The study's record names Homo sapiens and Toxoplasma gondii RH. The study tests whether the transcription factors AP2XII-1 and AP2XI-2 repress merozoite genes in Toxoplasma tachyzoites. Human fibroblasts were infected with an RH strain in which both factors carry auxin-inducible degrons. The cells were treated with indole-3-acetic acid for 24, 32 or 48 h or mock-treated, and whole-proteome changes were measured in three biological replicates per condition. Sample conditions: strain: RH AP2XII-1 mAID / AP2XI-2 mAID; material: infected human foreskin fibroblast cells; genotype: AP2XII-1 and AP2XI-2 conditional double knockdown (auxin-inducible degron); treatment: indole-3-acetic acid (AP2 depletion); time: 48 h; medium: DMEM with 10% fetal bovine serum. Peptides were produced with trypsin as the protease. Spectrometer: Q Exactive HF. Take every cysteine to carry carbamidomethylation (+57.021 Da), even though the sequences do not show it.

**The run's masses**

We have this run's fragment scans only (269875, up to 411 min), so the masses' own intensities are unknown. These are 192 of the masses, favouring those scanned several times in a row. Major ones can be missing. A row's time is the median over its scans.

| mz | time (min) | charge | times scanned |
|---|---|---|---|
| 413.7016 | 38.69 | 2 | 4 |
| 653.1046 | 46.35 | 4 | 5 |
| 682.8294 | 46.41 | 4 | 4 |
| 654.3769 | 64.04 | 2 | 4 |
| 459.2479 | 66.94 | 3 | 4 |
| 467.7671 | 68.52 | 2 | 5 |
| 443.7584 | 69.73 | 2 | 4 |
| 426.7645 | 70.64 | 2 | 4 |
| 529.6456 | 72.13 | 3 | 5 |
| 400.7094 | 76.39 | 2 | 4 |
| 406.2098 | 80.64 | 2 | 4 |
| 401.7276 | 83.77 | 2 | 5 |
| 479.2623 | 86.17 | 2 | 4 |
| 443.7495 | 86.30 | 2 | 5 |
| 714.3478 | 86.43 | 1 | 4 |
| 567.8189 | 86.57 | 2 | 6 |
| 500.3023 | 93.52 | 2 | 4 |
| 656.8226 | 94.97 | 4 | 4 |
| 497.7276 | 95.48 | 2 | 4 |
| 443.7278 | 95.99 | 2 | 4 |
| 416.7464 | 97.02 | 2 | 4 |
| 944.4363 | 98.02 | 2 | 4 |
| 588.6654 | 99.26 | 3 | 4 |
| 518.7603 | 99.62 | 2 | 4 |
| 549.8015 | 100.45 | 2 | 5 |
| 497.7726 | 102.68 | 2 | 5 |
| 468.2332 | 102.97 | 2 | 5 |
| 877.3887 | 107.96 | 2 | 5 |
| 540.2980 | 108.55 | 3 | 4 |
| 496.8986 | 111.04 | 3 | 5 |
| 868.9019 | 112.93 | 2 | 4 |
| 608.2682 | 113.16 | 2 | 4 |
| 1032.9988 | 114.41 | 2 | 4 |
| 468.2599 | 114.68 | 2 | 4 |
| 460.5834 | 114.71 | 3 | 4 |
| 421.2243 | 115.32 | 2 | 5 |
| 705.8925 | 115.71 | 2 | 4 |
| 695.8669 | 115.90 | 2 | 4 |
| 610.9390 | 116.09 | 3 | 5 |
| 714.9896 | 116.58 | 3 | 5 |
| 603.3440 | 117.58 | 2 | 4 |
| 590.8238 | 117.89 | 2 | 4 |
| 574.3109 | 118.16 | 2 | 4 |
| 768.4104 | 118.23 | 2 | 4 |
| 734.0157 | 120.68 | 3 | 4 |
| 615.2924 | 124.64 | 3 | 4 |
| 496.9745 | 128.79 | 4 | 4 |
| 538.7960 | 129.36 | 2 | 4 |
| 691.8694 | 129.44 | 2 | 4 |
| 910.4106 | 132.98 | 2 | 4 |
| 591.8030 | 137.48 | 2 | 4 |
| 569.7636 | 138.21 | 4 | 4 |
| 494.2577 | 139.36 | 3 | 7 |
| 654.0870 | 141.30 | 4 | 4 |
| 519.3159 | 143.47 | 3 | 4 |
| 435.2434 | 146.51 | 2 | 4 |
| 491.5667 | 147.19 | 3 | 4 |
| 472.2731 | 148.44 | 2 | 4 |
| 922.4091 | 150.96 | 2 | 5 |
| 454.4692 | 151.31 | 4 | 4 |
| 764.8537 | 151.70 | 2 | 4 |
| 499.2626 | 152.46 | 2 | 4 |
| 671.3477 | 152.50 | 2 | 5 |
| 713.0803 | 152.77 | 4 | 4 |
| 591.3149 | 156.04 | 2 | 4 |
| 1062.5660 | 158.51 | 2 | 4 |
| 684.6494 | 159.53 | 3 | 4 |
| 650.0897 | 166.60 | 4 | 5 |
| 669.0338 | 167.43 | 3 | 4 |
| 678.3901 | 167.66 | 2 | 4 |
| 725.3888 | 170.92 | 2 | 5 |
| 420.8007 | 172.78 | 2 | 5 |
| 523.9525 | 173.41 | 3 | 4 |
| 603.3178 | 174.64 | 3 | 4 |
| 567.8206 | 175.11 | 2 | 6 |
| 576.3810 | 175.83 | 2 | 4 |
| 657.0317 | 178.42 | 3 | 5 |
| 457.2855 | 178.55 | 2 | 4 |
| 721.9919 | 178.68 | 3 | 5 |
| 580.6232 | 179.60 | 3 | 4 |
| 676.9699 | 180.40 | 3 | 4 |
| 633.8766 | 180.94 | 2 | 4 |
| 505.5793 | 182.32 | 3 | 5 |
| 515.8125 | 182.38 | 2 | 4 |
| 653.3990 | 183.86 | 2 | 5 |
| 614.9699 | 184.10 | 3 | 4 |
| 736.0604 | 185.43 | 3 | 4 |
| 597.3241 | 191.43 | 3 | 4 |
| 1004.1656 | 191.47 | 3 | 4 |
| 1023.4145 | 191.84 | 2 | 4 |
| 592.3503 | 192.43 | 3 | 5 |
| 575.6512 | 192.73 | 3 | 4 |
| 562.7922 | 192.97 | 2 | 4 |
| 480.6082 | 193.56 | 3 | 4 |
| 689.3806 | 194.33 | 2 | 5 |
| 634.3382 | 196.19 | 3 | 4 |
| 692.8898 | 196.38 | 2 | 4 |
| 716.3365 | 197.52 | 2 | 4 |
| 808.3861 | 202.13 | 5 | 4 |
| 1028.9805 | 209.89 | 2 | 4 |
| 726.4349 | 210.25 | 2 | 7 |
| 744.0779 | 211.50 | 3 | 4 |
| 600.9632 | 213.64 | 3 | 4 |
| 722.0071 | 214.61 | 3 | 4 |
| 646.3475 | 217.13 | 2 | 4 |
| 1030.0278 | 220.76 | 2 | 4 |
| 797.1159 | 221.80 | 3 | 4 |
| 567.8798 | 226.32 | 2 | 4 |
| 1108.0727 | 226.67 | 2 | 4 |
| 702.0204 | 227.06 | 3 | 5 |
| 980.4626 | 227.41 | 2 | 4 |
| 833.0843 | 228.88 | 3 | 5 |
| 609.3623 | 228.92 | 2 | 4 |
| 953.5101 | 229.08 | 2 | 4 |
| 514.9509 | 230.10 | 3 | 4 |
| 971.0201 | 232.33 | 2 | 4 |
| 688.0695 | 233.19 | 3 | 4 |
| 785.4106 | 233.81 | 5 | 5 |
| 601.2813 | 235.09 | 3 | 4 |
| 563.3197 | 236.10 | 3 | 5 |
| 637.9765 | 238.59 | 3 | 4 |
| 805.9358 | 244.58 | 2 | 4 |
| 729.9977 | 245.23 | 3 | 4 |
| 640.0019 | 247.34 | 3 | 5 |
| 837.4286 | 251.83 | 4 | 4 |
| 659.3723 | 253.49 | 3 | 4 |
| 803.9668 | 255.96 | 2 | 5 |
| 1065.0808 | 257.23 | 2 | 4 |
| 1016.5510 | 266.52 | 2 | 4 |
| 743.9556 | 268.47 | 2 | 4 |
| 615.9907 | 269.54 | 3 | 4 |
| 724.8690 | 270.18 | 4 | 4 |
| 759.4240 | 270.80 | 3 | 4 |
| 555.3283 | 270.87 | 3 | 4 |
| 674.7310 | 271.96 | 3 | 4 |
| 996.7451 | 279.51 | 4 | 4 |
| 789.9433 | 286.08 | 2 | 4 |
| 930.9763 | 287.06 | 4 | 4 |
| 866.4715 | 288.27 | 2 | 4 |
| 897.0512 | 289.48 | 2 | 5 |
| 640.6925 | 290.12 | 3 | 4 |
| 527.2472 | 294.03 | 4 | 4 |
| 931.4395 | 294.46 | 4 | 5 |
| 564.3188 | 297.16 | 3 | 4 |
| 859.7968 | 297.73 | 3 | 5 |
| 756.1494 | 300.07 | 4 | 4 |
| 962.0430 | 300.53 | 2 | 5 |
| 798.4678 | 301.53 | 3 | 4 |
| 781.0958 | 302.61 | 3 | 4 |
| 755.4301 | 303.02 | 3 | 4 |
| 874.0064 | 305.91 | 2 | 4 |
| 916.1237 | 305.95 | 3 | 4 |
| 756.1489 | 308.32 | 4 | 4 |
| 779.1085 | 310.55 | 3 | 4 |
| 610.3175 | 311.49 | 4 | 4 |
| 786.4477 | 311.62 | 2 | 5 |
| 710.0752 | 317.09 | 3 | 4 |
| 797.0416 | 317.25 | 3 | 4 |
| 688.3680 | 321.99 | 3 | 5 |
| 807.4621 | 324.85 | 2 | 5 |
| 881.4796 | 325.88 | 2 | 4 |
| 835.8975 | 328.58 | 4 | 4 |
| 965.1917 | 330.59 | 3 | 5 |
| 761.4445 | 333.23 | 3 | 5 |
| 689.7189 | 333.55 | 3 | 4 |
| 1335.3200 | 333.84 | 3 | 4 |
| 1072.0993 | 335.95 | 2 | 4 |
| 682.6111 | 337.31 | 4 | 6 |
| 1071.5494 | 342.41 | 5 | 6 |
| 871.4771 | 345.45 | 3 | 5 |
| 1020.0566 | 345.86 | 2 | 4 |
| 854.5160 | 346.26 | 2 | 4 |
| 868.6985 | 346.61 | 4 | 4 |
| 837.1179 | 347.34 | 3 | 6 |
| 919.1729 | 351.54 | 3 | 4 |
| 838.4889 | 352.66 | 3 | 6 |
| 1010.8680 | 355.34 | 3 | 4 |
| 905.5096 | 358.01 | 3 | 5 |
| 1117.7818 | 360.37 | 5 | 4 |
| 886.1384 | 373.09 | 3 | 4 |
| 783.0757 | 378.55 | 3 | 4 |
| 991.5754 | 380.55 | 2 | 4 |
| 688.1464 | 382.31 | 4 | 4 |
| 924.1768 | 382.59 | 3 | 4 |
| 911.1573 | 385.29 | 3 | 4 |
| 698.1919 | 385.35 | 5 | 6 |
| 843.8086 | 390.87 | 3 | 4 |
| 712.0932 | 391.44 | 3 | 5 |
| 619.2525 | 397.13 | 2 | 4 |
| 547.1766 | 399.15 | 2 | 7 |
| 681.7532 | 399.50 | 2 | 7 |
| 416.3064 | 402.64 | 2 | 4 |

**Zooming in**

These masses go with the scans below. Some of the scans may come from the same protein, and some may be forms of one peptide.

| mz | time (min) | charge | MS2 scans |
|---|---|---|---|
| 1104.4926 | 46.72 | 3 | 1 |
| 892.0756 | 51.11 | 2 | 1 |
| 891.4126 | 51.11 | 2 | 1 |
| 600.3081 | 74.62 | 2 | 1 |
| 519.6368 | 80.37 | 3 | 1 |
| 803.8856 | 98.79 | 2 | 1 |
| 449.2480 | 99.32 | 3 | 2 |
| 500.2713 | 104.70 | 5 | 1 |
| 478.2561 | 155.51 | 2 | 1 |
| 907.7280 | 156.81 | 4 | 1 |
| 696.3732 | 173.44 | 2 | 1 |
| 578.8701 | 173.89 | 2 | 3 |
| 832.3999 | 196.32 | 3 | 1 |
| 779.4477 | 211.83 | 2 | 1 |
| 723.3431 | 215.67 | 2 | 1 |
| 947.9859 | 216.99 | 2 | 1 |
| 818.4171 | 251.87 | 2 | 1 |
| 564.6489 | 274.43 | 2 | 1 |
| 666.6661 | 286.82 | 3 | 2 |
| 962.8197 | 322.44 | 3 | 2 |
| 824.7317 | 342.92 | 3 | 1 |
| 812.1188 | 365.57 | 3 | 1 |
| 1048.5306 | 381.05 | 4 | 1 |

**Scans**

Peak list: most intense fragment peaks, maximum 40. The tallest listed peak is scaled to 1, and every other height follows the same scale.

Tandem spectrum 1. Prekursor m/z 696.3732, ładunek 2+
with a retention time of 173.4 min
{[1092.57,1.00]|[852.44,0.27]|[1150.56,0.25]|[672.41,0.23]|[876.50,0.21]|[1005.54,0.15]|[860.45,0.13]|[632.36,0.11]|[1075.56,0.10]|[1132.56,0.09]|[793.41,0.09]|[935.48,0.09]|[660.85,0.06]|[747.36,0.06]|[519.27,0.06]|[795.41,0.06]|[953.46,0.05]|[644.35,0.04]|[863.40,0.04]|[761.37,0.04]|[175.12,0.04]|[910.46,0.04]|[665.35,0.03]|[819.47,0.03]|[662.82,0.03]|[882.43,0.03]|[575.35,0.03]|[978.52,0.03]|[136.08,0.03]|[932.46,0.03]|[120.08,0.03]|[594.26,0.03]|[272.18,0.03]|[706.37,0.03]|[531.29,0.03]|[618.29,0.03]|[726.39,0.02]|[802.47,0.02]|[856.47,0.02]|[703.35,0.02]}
Proposed peptide: LWSEGFPVTSLR
Match confidence: 99%
Close rivals: none found
From: Cyclin-dependent kinase 2 homolog (BN1205_106290, B6KR18, Toxoplasma gondii)
Annotation: 1092.57 -> y10; 672.41 -> y6; 876.50 -> y8; 1005.54 -> y9; 175.12 -> y1; 819.47 -> y7; 575.35 -> y5; 120.08 -> Imm-F; 272.18 -> a2

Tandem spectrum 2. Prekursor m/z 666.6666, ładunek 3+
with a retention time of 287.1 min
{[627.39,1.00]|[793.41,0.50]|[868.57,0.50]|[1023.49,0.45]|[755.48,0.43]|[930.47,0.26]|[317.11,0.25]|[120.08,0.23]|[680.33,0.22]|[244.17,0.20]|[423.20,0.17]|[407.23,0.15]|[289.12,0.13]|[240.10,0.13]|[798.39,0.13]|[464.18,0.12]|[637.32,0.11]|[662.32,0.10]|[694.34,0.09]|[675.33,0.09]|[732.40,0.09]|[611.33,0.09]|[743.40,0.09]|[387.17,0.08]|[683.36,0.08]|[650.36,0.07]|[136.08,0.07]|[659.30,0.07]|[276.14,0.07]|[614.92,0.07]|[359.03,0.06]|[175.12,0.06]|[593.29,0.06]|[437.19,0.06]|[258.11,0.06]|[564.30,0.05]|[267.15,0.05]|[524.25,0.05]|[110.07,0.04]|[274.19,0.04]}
Proposed peptide: EQFFQFLQHLSADYPK
Match confidence: 90%
Close rivals: none found
From: Rhoptry neck protein 4 (RON4, B6KJ32, Toxoplasma gondii)
Annotation: 793.41 -> y7; 930.47 -> y8; 120.08 -> Imm-F; 680.33 -> y6; 244.17 -> y2; 423.20 -> int QFF; 407.23 -> y3; 240.10 -> b2-18; 662.32 -> y6-18; 694.34 -> b11-18^2; 387.17 -> b3-18; 136.08 -> Imm-Y; 258.11 -> b2; 110.07 -> Imm-H

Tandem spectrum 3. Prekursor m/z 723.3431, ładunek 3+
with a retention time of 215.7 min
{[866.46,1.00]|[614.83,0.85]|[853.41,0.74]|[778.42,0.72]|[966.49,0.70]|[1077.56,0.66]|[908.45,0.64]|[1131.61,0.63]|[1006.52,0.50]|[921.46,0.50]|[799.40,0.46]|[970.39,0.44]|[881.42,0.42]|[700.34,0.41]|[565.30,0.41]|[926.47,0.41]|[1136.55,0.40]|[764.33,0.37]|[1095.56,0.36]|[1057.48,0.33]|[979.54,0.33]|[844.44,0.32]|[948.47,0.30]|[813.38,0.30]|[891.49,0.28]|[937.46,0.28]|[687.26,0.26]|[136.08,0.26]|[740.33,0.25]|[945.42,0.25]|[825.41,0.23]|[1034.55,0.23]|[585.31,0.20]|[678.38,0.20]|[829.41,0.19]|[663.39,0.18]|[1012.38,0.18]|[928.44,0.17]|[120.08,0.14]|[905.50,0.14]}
Proposed peptide: FADDPYTESYISTIGVDFK
Match confidence: 60%
Close rivals: none found
From: Putative Ras-related protein Rab-1C (RAB1C, Q92928, Homo sapiens), if the peptide is right
Annotation: 866.46 -> y8; 565.30 -> y5; 979.54 -> y9; 136.08 -> Imm-Y; 678.38 -> y6; 120.08 -> Imm-F

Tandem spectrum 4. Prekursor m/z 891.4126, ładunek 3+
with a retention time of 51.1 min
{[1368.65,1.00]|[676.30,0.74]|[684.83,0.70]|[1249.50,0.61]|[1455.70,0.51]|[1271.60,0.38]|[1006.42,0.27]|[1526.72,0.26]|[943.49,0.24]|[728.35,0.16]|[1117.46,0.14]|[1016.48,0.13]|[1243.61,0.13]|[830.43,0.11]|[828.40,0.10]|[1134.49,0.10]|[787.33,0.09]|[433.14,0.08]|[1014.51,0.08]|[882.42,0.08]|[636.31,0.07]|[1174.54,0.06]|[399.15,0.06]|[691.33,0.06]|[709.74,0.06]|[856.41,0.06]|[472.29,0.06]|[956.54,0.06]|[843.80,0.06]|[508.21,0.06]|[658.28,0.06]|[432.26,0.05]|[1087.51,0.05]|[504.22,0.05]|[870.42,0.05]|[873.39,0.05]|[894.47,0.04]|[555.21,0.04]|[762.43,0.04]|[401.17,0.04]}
Proposed peptide: GDQSGGAGSASSALASPPSASTHSGDASVR
Match confidence: 90%
Close rivals: none found
From: Cyclin-dependent kinase 2 homolog (BN1205_106290, B6KR18, Toxoplasma gondii)
Annotation: 1368.65 -> y14; 684.83 -> y14^2; 1455.70 -> y15; 1271.60 -> y13; 1526.72 -> y16; 728.35 -> y15^2; 1016.48 -> y10; 828.40 -> y8; 636.31 -> y13^2; 1174.54 -> y12; 691.33 -> y7; 432.26 -> y4; 1087.51 -> y11; 555.21 -> b7-18

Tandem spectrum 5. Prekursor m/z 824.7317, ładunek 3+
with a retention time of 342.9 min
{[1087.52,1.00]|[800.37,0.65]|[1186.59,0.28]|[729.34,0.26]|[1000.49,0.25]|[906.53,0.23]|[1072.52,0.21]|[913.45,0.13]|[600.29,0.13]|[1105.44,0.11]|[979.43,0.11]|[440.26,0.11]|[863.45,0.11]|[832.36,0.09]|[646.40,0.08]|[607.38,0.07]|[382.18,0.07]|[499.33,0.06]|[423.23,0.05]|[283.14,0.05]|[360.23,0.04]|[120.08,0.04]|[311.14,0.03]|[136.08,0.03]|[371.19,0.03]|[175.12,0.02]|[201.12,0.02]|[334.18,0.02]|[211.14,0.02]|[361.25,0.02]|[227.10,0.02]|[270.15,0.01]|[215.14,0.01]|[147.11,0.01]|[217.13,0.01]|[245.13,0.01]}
Proposed peptide: FYAVSTVLCNMVSSLAECPPAR
Match confidence: 99%
Close rivals: none found
From: Cell differentiation protein Rcd1, putative (BN1205_075470, B9PKY6, Toxoplasma gondii)
Annotation: 1087.52 -> y10; 800.37 -> y7; 1186.59 -> y11; 729.34 -> y6; 1000.49 -> y9; 1072.52 -> y20-18^2; 913.45 -> y8; 600.29 -> y5; 440.26 -> y4; 382.18 -> b3; 283.14 -> a2; 120.08 -> Imm-F; 311.14 -> b2; 136.08 -> Imm-Y; 175.12 -> y1; 201.12 -> int TV; 334.18 -> int YAV

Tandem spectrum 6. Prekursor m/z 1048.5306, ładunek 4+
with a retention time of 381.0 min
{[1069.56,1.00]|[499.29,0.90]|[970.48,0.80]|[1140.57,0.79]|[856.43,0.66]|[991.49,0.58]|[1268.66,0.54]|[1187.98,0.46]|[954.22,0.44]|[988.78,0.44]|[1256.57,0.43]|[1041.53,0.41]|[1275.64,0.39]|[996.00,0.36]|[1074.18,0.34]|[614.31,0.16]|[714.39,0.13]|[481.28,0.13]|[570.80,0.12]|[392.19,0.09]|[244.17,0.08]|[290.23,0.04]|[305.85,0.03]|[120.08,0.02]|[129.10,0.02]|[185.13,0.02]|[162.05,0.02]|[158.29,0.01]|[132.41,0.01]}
Proposed peptide: GKLEDDQALVALCSAAGAFVDAWQHQQQALILEDPGTPK
Match confidence: 60%
Close rivals: none found
From: Rhoptry neck protein 4 (RON4, B6KJ32, Toxoplasma gondii), if the peptide is right
Annotation: 1069.56 -> b10; 499.29 -> y5; 970.48 -> b9; 1140.57 -> b11; 856.43 -> y8; 1041.53 -> y29^3; 614.31 -> y6; 481.28 -> y5-18; 570.80 -> b11^2; 244.17 -> y2; 120.08 -> Imm-F; 129.10 -> y1-18; 185.13 -> int AL

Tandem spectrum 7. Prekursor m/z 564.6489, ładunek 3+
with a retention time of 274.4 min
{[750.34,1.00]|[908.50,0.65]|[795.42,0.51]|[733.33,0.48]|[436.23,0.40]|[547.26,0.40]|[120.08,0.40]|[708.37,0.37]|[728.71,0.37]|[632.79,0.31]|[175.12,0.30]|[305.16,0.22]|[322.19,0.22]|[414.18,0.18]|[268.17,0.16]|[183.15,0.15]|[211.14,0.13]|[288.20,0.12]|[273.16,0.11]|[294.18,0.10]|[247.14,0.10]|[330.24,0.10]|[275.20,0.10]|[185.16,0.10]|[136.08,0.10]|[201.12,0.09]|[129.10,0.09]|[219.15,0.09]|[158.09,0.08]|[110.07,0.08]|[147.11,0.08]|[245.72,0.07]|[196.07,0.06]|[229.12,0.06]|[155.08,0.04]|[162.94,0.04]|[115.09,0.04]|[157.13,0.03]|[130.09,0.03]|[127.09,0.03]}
Proposed peptide: no confident match

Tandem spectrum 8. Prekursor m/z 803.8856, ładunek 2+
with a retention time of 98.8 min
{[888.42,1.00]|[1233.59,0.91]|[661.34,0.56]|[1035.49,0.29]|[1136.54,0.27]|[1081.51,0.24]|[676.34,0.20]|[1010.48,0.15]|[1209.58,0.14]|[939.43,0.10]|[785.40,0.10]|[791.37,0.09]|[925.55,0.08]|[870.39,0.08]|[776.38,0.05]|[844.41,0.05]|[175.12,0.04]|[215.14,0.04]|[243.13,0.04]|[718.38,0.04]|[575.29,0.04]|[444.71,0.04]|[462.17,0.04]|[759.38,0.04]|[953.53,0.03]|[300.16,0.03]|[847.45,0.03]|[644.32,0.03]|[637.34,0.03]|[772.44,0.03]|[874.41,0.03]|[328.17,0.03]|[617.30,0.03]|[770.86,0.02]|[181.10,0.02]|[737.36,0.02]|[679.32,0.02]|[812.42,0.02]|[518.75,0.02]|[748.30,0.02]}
Proposed peptide: ELMPTFPDTNSQAR
Match confidence: 99%
Close rivals: none found
From: Cyclin-dependent kinase 2 homolog (BN1205_106290, B6KR18, Toxoplasma gondii)
Annotation: 888.42 -> y8; 1233.59 -> y11; 1035.49 -> y9; 1136.54 -> y10; 676.34 -> y6; 791.37 -> y7; 175.12 -> y1; 215.14 -> a2; 243.13 -> b2; 575.29 -> y5; 444.71 -> y8^2; 617.30 -> y11^2

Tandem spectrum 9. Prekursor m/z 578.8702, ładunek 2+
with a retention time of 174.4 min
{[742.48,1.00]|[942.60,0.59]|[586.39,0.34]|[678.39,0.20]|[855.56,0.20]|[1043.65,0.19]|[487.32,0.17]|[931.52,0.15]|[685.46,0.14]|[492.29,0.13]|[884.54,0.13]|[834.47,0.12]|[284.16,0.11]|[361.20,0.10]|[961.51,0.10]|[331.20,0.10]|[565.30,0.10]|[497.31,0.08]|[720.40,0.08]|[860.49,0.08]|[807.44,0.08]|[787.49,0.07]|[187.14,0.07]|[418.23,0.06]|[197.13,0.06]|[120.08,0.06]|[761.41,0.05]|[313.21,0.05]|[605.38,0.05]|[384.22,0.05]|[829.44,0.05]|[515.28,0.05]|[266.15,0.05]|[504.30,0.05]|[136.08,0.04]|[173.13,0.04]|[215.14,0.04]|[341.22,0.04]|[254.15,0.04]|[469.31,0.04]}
Proposed peptide: LTSLGVVGALVK
Match confidence: 99%
Close rivals: none found
From: Cell differentiation protein Rcd1, putative (BN1205_075470, B9PKY6, Toxoplasma gondii)
Annotation: 742.48 -> y8; 942.60 -> y10; 586.39 -> y6; 855.56 -> y9; 1043.65 -> y11; 487.32 -> y5; 685.46 -> y7; 284.16 -> b3-18; 187.14 -> a2; 197.13 -> b2-18; 215.14 -> b2; 341.22 -> int VGAL

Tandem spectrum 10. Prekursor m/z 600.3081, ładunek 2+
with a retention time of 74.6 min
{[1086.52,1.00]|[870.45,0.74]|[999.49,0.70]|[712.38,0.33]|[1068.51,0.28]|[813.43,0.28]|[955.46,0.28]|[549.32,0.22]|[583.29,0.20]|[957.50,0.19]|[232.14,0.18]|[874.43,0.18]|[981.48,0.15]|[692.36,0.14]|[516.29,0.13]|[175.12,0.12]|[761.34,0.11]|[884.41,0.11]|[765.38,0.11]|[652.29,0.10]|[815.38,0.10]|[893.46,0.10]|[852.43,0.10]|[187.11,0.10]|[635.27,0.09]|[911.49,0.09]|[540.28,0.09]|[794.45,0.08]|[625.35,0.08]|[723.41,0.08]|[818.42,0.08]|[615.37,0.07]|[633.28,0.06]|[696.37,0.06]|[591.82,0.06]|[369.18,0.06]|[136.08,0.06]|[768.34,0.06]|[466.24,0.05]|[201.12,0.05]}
Proposed peptide: ISEGTYGAVFR
Match confidence: 99%
Close rivals: none found
From: Cyclin-dependent kinase 2 homolog (BN1205_106290, B6KR18, Toxoplasma gondii)
Annotation: 1086.52 -> y10; 870.45 -> y8; 999.49 -> y9; 712.38 -> y6; 1068.51 -> y10-18; 813.43 -> y7; 549.32 -> y5; 981.48 -> y9-18; 175.12 -> y1; 761.34 -> b8-18; 852.43 -> y8-18; 369.18 -> b4-18; 136.08 -> Imm-Y; 201.12 -> b2

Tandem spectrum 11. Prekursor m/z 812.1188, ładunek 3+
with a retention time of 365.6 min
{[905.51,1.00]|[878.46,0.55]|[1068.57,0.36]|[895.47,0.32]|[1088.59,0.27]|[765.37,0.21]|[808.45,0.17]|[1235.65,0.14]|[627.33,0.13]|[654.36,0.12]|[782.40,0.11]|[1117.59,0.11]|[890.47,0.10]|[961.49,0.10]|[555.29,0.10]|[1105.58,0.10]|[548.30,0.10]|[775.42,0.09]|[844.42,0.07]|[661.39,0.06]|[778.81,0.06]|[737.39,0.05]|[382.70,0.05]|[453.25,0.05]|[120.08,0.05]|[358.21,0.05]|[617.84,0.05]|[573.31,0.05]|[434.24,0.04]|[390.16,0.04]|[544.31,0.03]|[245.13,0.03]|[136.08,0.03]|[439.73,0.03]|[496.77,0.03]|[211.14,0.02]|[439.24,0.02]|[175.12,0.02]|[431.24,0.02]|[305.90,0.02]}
Proposed peptide: QAFLNAHIPLFLYPFLNTVSK selected as M+1
Match confidence: 90%
Close rivals: none found
From: Cell differentiation protein Rcd1, putative (BN1205_075470, B9PKY6, Toxoplasma gondii)
Annotation: 905.51 -> y8; 878.46 -> b8-17; 1068.57 -> y9; 895.47 -> b8; 1088.59 -> b10-17; 765.37 -> b7-17; 808.45 -> y7; 1235.65 -> b11-17; 627.33 -> b6-18; 782.40 -> b7; 548.30 -> y5; 661.39 -> y6; 382.70 -> b7-18^2; 453.25 -> y8^2; 120.08 -> Imm-F; 358.21 -> int PLF; 617.84 -> b11-18^2; 544.31 -> b10-18^2; 245.13 -> int PF; 136.08 -> Imm-Y; 439.73 -> b8-17^2; 496.77 -> b9^2; 211.14 -> int IP; 439.24 -> b8-18^2

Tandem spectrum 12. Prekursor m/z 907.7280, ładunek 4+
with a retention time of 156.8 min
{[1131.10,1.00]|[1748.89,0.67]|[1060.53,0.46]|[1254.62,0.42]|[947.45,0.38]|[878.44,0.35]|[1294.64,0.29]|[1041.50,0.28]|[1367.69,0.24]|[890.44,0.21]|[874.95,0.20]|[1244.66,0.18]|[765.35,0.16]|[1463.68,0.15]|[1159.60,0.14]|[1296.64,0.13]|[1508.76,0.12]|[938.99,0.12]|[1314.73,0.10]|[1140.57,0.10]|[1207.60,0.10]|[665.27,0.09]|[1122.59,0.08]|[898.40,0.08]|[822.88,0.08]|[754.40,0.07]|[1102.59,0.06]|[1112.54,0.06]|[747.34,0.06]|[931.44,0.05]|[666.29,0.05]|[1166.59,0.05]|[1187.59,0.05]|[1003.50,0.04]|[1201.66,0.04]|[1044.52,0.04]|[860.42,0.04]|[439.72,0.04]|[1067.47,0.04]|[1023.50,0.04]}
Proposed peptide: HSSPQEVLYVGGIPSTVKPQQVHVLGPTVSDESR
Match confidence: 90%
Close rivals: none found
From: Rhoptry neck protein 4 (RON4, B6KJ32, Toxoplasma gondii)
Annotation: 1131.10 -> y21^2; 1748.89 -> y16; 1060.53 -> y10; 1254.62 -> b12; 947.45 -> y9; 878.44 -> b8; 1041.50 -> b9; 1367.69 -> b13; 874.95 -> y16^2; 1244.66 -> y24^2; 765.35 -> b7; 1159.60 -> y11; 1296.64 -> y12; 938.99 -> y17^2; 1140.57 -> b10; 1122.59 -> y21-17^2; 754.40 -> y21^3; 747.34 -> b7-18; 666.29 -> b6; 860.42 -> b8-18; 439.72 -> b8^2; 1023.50 -> b9-18

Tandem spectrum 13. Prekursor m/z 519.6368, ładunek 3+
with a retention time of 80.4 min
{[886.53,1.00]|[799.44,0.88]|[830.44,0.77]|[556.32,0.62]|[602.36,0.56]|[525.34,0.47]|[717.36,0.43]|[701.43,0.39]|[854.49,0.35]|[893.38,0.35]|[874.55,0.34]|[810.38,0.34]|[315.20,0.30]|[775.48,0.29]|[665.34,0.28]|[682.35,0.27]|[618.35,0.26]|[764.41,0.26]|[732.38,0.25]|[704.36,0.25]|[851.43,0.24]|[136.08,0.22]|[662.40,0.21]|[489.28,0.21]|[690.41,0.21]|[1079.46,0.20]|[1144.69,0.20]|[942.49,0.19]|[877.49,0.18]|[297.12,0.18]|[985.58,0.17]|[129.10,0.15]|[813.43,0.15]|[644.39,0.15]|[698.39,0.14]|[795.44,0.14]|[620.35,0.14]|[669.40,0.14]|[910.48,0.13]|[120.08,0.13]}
Proposed peptide: QANVAAQVLHPLPAK
Match confidence: 90%
Close rivals: none found
From: Rhoptry neck protein 4 (RON4, B6KJ32, Toxoplasma gondii)
Annotation: 525.34 -> y5; 874.55 -> y8; 315.20 -> y3; 775.48 -> y7; 665.34 -> b7-18; 764.41 -> b8-18; 662.40 -> y6; 1144.69 -> y11; 877.49 -> b9-18; 297.12 -> b3-17; 985.58 -> y9-17; 129.10 -> y1-18

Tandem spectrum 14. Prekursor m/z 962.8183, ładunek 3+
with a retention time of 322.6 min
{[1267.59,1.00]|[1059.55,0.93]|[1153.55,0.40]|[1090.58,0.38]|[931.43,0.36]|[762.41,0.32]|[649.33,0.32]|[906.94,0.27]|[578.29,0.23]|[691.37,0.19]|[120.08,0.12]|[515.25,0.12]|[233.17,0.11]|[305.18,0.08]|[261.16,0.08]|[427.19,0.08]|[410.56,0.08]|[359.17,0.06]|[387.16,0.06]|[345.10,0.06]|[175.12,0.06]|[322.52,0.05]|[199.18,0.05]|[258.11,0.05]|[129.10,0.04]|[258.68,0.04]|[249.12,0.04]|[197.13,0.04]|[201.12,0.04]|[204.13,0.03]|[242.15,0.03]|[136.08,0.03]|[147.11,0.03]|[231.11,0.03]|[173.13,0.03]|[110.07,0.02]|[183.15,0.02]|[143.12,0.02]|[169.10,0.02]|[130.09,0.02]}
Proposed peptide: LFSSTVSQEWEKENLFAQLASWTGK
Match confidence: 90%
Close rivals: none found
From: Rhoptry neck protein 4 (RON4, B6KJ32, Toxoplasma gondii)
Annotation: 1090.58 -> y10-18; 762.41 -> y7; 649.33 -> y6; 578.29 -> y5; 120.08 -> Imm-F; 233.17 -> a2; 305.18 -> y3; 261.16 -> b2; 129.10 -> y1-18; 204.13 -> y2; 147.11 -> y1; 130.09 -> y1-17

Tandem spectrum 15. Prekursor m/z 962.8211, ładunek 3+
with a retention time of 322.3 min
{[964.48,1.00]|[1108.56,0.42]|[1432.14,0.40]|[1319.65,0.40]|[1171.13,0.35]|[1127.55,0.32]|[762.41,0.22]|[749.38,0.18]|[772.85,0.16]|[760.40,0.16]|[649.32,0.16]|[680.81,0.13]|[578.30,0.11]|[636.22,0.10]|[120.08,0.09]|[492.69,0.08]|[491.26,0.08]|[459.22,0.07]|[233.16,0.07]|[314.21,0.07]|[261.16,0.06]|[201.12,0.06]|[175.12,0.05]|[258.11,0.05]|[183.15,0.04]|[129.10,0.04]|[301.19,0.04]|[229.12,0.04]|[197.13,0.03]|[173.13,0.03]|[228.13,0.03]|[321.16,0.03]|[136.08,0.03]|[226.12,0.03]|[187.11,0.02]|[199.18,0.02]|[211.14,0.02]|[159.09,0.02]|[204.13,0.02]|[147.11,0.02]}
The same precursor as scan 14 and at about the same time. Recurring here: that scan's b2, y1, y2, y5, y6 and y7.
Proposed peptide: LFSSTVSQEWEKENLFAQLASWTGK
Match confidence: 90%
Close rivals: none found
From: Rhoptry neck protein 4 (RON4, B6KJ32, Toxoplasma gondii)
Annotation: 1108.56 -> y10; 762.41 -> y7; 649.32 -> y6; 578.30 -> y5; 120.08 -> Imm-F; 491.26 -> y4; 233.16 -> a2; 261.16 -> b2; 129.10 -> y1-18; 187.11 -> y2-17; 159.09 -> Imm-W; 204.13 -> y2; 147.11 -> y1

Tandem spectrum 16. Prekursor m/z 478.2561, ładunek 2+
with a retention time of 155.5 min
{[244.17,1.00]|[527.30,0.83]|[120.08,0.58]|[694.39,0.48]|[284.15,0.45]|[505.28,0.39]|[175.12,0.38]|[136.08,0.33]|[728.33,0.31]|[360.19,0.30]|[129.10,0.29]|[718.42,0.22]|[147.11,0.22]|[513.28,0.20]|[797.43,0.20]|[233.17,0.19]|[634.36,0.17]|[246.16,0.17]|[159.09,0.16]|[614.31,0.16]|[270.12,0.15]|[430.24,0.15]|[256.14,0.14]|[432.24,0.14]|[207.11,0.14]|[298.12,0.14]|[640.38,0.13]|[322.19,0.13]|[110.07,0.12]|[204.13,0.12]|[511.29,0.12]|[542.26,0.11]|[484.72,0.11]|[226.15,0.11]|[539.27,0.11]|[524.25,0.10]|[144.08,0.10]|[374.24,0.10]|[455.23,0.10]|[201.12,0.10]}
Proposed peptide: EWIPWPK
Match confidence: 99%
Close rivals: none found
From: Rhoptry neck protein 4 (RON4, B6KJ32, Toxoplasma gondii)
Annotation: 244.17 -> y2; 527.30 -> y4; 129.10 -> y1-18; 147.11 -> y1; 159.09 -> Imm-W; 430.24 -> y3; 298.12 -> b2-18; 640.38 -> y5; 226.15 -> y2-18

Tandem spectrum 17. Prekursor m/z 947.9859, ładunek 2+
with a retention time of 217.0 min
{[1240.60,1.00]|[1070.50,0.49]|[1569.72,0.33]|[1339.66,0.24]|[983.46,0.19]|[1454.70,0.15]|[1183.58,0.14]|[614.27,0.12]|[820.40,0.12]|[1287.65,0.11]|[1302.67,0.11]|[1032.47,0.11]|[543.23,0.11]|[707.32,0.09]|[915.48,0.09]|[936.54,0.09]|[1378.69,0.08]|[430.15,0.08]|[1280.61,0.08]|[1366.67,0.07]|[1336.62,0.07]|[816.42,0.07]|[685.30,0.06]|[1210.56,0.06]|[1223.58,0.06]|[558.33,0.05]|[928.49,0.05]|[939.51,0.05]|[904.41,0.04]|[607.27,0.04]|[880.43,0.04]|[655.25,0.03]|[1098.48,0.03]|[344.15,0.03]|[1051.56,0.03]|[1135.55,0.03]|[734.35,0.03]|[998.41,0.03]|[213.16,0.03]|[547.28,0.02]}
Proposed peptide: VLLDDVGLSYICATAER
Match confidence: 99%
Close rivals: none found
From: Cell differentiation protein Rcd1, putative (BN1205_075470, B9PKY6, Toxoplasma gondii)
Annotation: 1240.60 -> y11; 1070.50 -> y9; 1569.72 -> y14; 1339.66 -> y12; 983.46 -> y8; 1454.70 -> y13; 1183.58 -> y10; 820.40 -> y7; 707.32 -> y6; 1223.58 -> y11-17; 344.15 -> int LDD; 213.16 -> b2; 547.28 -> y5

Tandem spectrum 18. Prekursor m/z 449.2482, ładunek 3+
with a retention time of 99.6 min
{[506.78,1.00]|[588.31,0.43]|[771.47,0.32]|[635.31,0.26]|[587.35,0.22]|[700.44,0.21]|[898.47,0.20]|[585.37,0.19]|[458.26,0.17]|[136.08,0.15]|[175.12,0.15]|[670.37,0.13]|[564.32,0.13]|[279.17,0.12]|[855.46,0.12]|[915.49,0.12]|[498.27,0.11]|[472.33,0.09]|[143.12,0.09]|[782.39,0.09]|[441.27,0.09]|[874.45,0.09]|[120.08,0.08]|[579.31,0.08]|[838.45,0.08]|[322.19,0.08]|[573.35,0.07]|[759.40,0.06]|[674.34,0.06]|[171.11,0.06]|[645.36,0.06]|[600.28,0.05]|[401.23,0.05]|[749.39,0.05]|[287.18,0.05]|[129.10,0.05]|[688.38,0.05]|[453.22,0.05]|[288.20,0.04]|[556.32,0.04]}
Proposed peptide: GIYPNLDELRR
Match confidence: 99%
Close rivals: none found
From: a variant or close relative of Rhoptry neck protein 4 (RON4, B6KJ32, Toxoplasma gondii)
Annotation: 506.78 -> y8^2; 588.31 -> y9^2; 898.47 -> y7-17; 458.26 -> y7^2; 136.08 -> Imm-Y; 175.12 -> y1; 670.37 -> y5-18; 498.27 -> y8-17^2; 143.12 -> a2; 579.31 -> y9-18^2; 573.35 -> y4; 171.11 -> b2; 287.18 -> y4^2; 688.38 -> y5; 556.32 -> y4-17

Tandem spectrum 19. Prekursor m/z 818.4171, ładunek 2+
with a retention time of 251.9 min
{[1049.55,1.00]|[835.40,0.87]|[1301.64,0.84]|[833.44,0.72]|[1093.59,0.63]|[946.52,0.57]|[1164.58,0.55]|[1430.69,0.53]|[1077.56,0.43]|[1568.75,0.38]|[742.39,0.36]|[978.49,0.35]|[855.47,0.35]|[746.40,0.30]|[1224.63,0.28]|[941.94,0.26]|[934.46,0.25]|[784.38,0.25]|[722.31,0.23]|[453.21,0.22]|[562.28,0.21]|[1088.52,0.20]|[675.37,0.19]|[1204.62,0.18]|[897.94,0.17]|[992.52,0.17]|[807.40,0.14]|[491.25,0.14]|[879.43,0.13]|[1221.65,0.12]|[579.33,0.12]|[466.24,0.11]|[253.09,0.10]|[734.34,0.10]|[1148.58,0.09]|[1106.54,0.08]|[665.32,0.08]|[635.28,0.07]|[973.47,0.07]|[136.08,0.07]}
Proposed peptide: VDAEQFLSALADQTK
Match confidence: 99%
Close rivals: none found
From: Cyclin-dependent kinase 2 homolog (BN1205_106290, B6KR18, Toxoplasma gondii)
Annotation: 833.44 -> y8; 1093.59 -> y10; 946.52 -> y9; 746.40 -> y7; 562.28 -> y5; 675.37 -> y6; 1204.62 -> y11-17; 491.25 -> y4; 1221.65 -> y11

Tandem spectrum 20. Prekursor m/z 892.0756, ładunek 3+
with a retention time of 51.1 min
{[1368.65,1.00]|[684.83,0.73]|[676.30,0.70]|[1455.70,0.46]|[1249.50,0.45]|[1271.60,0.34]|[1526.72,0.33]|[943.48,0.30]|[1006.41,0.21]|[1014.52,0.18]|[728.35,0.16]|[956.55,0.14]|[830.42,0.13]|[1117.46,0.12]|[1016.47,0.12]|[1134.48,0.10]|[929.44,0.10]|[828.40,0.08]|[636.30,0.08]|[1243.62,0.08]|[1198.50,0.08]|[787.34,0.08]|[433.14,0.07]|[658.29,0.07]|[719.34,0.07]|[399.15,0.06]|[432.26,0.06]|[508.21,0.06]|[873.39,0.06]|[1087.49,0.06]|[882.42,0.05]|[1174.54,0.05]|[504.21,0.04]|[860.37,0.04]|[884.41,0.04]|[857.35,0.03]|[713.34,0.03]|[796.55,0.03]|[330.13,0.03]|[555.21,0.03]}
Proposed peptide: GDQSGGAGSASSALASPPSASTHSGDASVR selected as M+2
Match confidence: 85%
Close rivals: none found
From: Cyclin-dependent kinase 2 homolog (BN1205_106290, B6KR18, Toxoplasma gondii)
Annotation: 1368.65 -> y14; 684.83 -> y14^2; 1455.70 -> y15; 1271.60 -> y13; 1526.72 -> y16; 728.35 -> y15^2; 1016.47 -> y10; 929.44 -> y9; 828.40 -> y8; 636.30 -> y13^2; 719.34 -> y15-18^2; 432.26 -> y4; 1174.54 -> y12; 857.35 -> b11-18; 555.21 -> b7-18

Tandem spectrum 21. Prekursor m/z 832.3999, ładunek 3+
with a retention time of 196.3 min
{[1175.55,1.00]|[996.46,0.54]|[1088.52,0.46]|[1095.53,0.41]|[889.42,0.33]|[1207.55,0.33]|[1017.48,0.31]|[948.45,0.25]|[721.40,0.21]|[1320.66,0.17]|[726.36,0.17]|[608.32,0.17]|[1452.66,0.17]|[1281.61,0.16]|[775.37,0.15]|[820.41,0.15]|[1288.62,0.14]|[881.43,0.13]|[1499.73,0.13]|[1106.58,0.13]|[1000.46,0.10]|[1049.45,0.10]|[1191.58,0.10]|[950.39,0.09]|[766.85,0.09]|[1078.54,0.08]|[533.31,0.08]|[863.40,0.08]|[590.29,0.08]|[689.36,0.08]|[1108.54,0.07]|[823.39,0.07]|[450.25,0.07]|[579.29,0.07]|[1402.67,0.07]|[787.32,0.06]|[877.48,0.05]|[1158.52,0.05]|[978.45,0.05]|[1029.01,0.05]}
Proposed peptide: HALSQAICDPNISAQYFEGAFR
Match confidence: 99%
Close rivals: none found
From: Rhoptry neck protein 4 (RON4, B6KJ32, Toxoplasma gondii)
Annotation: 1175.55 -> y10; 996.46 -> b9; 1088.52 -> y9; 889.42 -> y7; 1207.55 -> b11; 1017.48 -> y8; 721.40 -> b7; 726.36 -> y6; 608.32 -> b6; 881.43 -> b8; 1499.73 -> y13; 1000.46 -> y8-17; 450.25 -> y4; 579.29 -> y5; 1402.67 -> y12; 1158.52 -> y10-17; 978.45 -> b9-18
Apparently also in the isolation window: IPGNWFQMVSAQER [z=2] - 590.29 -> y5; 689.36 -> y6; 948.45 -> y8; 1095.53 -> y9; 1281.61 -> y10

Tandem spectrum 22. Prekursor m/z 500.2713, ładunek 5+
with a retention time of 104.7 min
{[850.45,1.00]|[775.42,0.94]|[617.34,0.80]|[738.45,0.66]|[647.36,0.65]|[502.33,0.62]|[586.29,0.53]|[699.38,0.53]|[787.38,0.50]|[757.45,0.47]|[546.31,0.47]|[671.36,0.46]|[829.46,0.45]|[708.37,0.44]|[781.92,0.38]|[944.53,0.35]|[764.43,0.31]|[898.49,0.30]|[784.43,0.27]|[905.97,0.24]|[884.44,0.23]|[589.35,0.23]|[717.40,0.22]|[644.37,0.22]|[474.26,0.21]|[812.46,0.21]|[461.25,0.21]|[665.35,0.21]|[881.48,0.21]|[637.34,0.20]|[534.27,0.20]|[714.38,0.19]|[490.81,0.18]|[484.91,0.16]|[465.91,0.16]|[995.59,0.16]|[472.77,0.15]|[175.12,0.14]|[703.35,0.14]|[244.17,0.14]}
Proposed peptide: ITAAEALQHEYFQEKPRPQLK
Match confidence: 90%
Close rivals: none found
From: Cyclin-dependent kinase 2 homolog (BN1205_106290, B6KR18, Toxoplasma gondii)
Annotation: 850.45 -> y13^2; 738.45 -> y6; 671.36 -> y16^3; 781.92 -> y12^2; 905.97 -> y14-17^2; 717.40 -> y11^2; 714.38 -> y17^3; 995.59 -> y8

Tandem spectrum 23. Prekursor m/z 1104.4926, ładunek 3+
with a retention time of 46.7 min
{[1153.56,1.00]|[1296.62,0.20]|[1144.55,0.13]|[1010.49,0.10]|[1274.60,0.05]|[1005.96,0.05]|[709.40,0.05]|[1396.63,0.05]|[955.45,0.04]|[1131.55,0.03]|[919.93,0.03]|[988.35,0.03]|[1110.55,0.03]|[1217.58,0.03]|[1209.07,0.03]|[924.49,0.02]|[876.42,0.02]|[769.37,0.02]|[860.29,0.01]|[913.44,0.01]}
Proposed peptide: ESSSEDENQPPTTASRPSN[Deamidated]GEGESQPPTAAPR
Match confidence: 85%
Close rivals: none found
From: Rhoptry neck protein 4 (RON4, B6KJ32, Toxoplasma gondii)
Annotation: 1153.56 -> y23^2; 1296.62 -> y13; 1144.55 -> y23-18^2; 1274.60 -> y25^2; 709.40 -> y7; 1396.63 -> y27^2; 955.45 -> y19^2; 919.93 -> y18^2; 988.35 -> b9-18; 1110.55 -> y11; 1217.58 -> y24^2; 1209.07 -> y24-17^2; 924.49 -> y9; 876.42 -> y17^2; 860.29 -> b8-18

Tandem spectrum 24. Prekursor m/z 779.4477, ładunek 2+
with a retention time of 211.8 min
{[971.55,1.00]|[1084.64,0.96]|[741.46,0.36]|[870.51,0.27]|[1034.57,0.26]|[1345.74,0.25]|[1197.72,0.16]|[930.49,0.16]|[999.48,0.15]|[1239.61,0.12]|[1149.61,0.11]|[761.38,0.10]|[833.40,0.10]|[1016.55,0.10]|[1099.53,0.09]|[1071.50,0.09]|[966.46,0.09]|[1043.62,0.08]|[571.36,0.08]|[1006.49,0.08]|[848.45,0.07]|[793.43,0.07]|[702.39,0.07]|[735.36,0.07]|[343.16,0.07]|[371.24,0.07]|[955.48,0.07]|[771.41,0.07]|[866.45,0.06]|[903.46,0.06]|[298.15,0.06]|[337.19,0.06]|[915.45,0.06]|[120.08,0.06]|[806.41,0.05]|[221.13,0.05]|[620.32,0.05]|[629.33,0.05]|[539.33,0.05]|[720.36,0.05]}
Proposed peptide: STATLLTEGLSLPVR
Match confidence: 99%
Close rivals: none found
From: Cyclin-dependent kinase 2 homolog (BN1205_106290, B6KR18, Toxoplasma gondii)
Annotation: 971.55 -> y9; 1084.64 -> y10; 741.46 -> y7; 870.51 -> y8; 1197.72 -> y11; 571.36 -> y5; 343.16 -> b4-18; 371.24 -> y3

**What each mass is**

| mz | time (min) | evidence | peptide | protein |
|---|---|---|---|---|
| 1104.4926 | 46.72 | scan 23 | ESSSEDENQPPTTASRPSN[Deamidated]GEGESQPPTAAPR | RON4 |
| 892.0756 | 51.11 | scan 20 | GDQSGGAGSASSALASPPSASTHSGDASVR selected as M+2 | Cyclin-dependent kinase 2 homolog (B6KR18) |
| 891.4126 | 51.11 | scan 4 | GDQSGGAGSASSALASPPSASTHSGDASVR | Cyclin-dependent kinase 2 homolog (B6KR18) |
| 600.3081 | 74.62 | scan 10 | ISEGTYGAVFR | Cyclin-dependent kinase 2 homolog (B6KR18) |
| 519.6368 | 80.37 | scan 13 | QANVAAQVLHPLPAK | RON4 |
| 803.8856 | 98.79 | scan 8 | ELMPTFPDTNSQAR | Cyclin-dependent kinase 2 homolog (B6KR18) |
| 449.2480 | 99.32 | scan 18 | GIYPNLDELRR | a variant or close relative of RON4 |
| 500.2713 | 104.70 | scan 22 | ITAAEALQHEYFQEKPRPQLK | Cyclin-dependent kinase 2 homolog (B6KR18) |
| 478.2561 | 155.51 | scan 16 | EWIPWPK | RON4 |
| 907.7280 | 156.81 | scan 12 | HSSPQEVLYVGGIPSTVKPQQVHVLGPTVSDESR | RON4 |
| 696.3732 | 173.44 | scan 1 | LWSEGFPVTSLR | Cyclin-dependent kinase 2 homolog (B6KR18) |
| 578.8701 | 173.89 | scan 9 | LTSLGVVGALVK | Cell differentiation protein Rcd1, putative (B9PKY6) |
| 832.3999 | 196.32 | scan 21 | HALSQAICDPNISAQYFEGAFR | RON4 |
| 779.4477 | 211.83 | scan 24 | STATLLTEGLSLPVR | Cyclin-dependent kinase 2 homolog (B6KR18) |
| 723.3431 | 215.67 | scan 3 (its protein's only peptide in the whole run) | FADDPYTESYISTIGVDFK (uncertain) | RAB1C, if the peptide is right (rests on one peptide) |
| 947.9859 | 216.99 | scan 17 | VLLDDVGLSYICATAER | Cell differentiation protein Rcd1, putative (B9PKY6) |
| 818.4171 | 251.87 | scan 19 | VDAEQFLSALADQTK | Cyclin-dependent kinase 2 homolog (B6KR18) |
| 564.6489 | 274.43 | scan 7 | unlabelled | - |
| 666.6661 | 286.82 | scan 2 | EQFFQFLQHLSADYPK | RON4 |
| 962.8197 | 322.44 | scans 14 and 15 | LFSSTVSQEWEKENLFAQLASWTGK | RON4 |
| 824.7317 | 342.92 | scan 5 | FYAVSTVLCNMVSSLAECPPAR | Cell differentiation protein Rcd1, putative (B9PKY6) |
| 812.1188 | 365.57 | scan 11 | QAFLNAHIPLFLYPFLNTVSK selected as M+1 | Cell differentiation protein Rcd1, putative (B9PKY6) |
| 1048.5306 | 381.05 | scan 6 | GKLEDDQALVALCSAAGAFVDAWQHQQQALILEDPGTPK (uncertain) | RON4, if the peptide is right |

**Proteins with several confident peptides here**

- Scans 1, 4, 8, 10, 19, 20, 22 and 24: 7 peptides of Cyclin-dependent kinase 2 homolog (BN1205_106290, B6KR18, Toxoplasma gondii). These scans cover residues 135-164, 189-203, 998-1008, 1029-1040, 1283-1317 and 1344-1358 of its 1372 residues.
- Scans 2, 12, 13, 14, 15, 16, 18, 21 and 23: 8 peptides of Rhoptry neck protein 4 (RON4, B6KJ32, Toxoplasma gondii) or of its close relatives. Scan 6 may belong here too.
- Scans 5, 9, 11 and 17: 4 peptides of Cell differentiation protein Rcd1, putative (BN1205_075470, B9PKY6, Toxoplasma gondii). These scans cover residues 168-188, 197-208 and 249-287 of its 356 residues.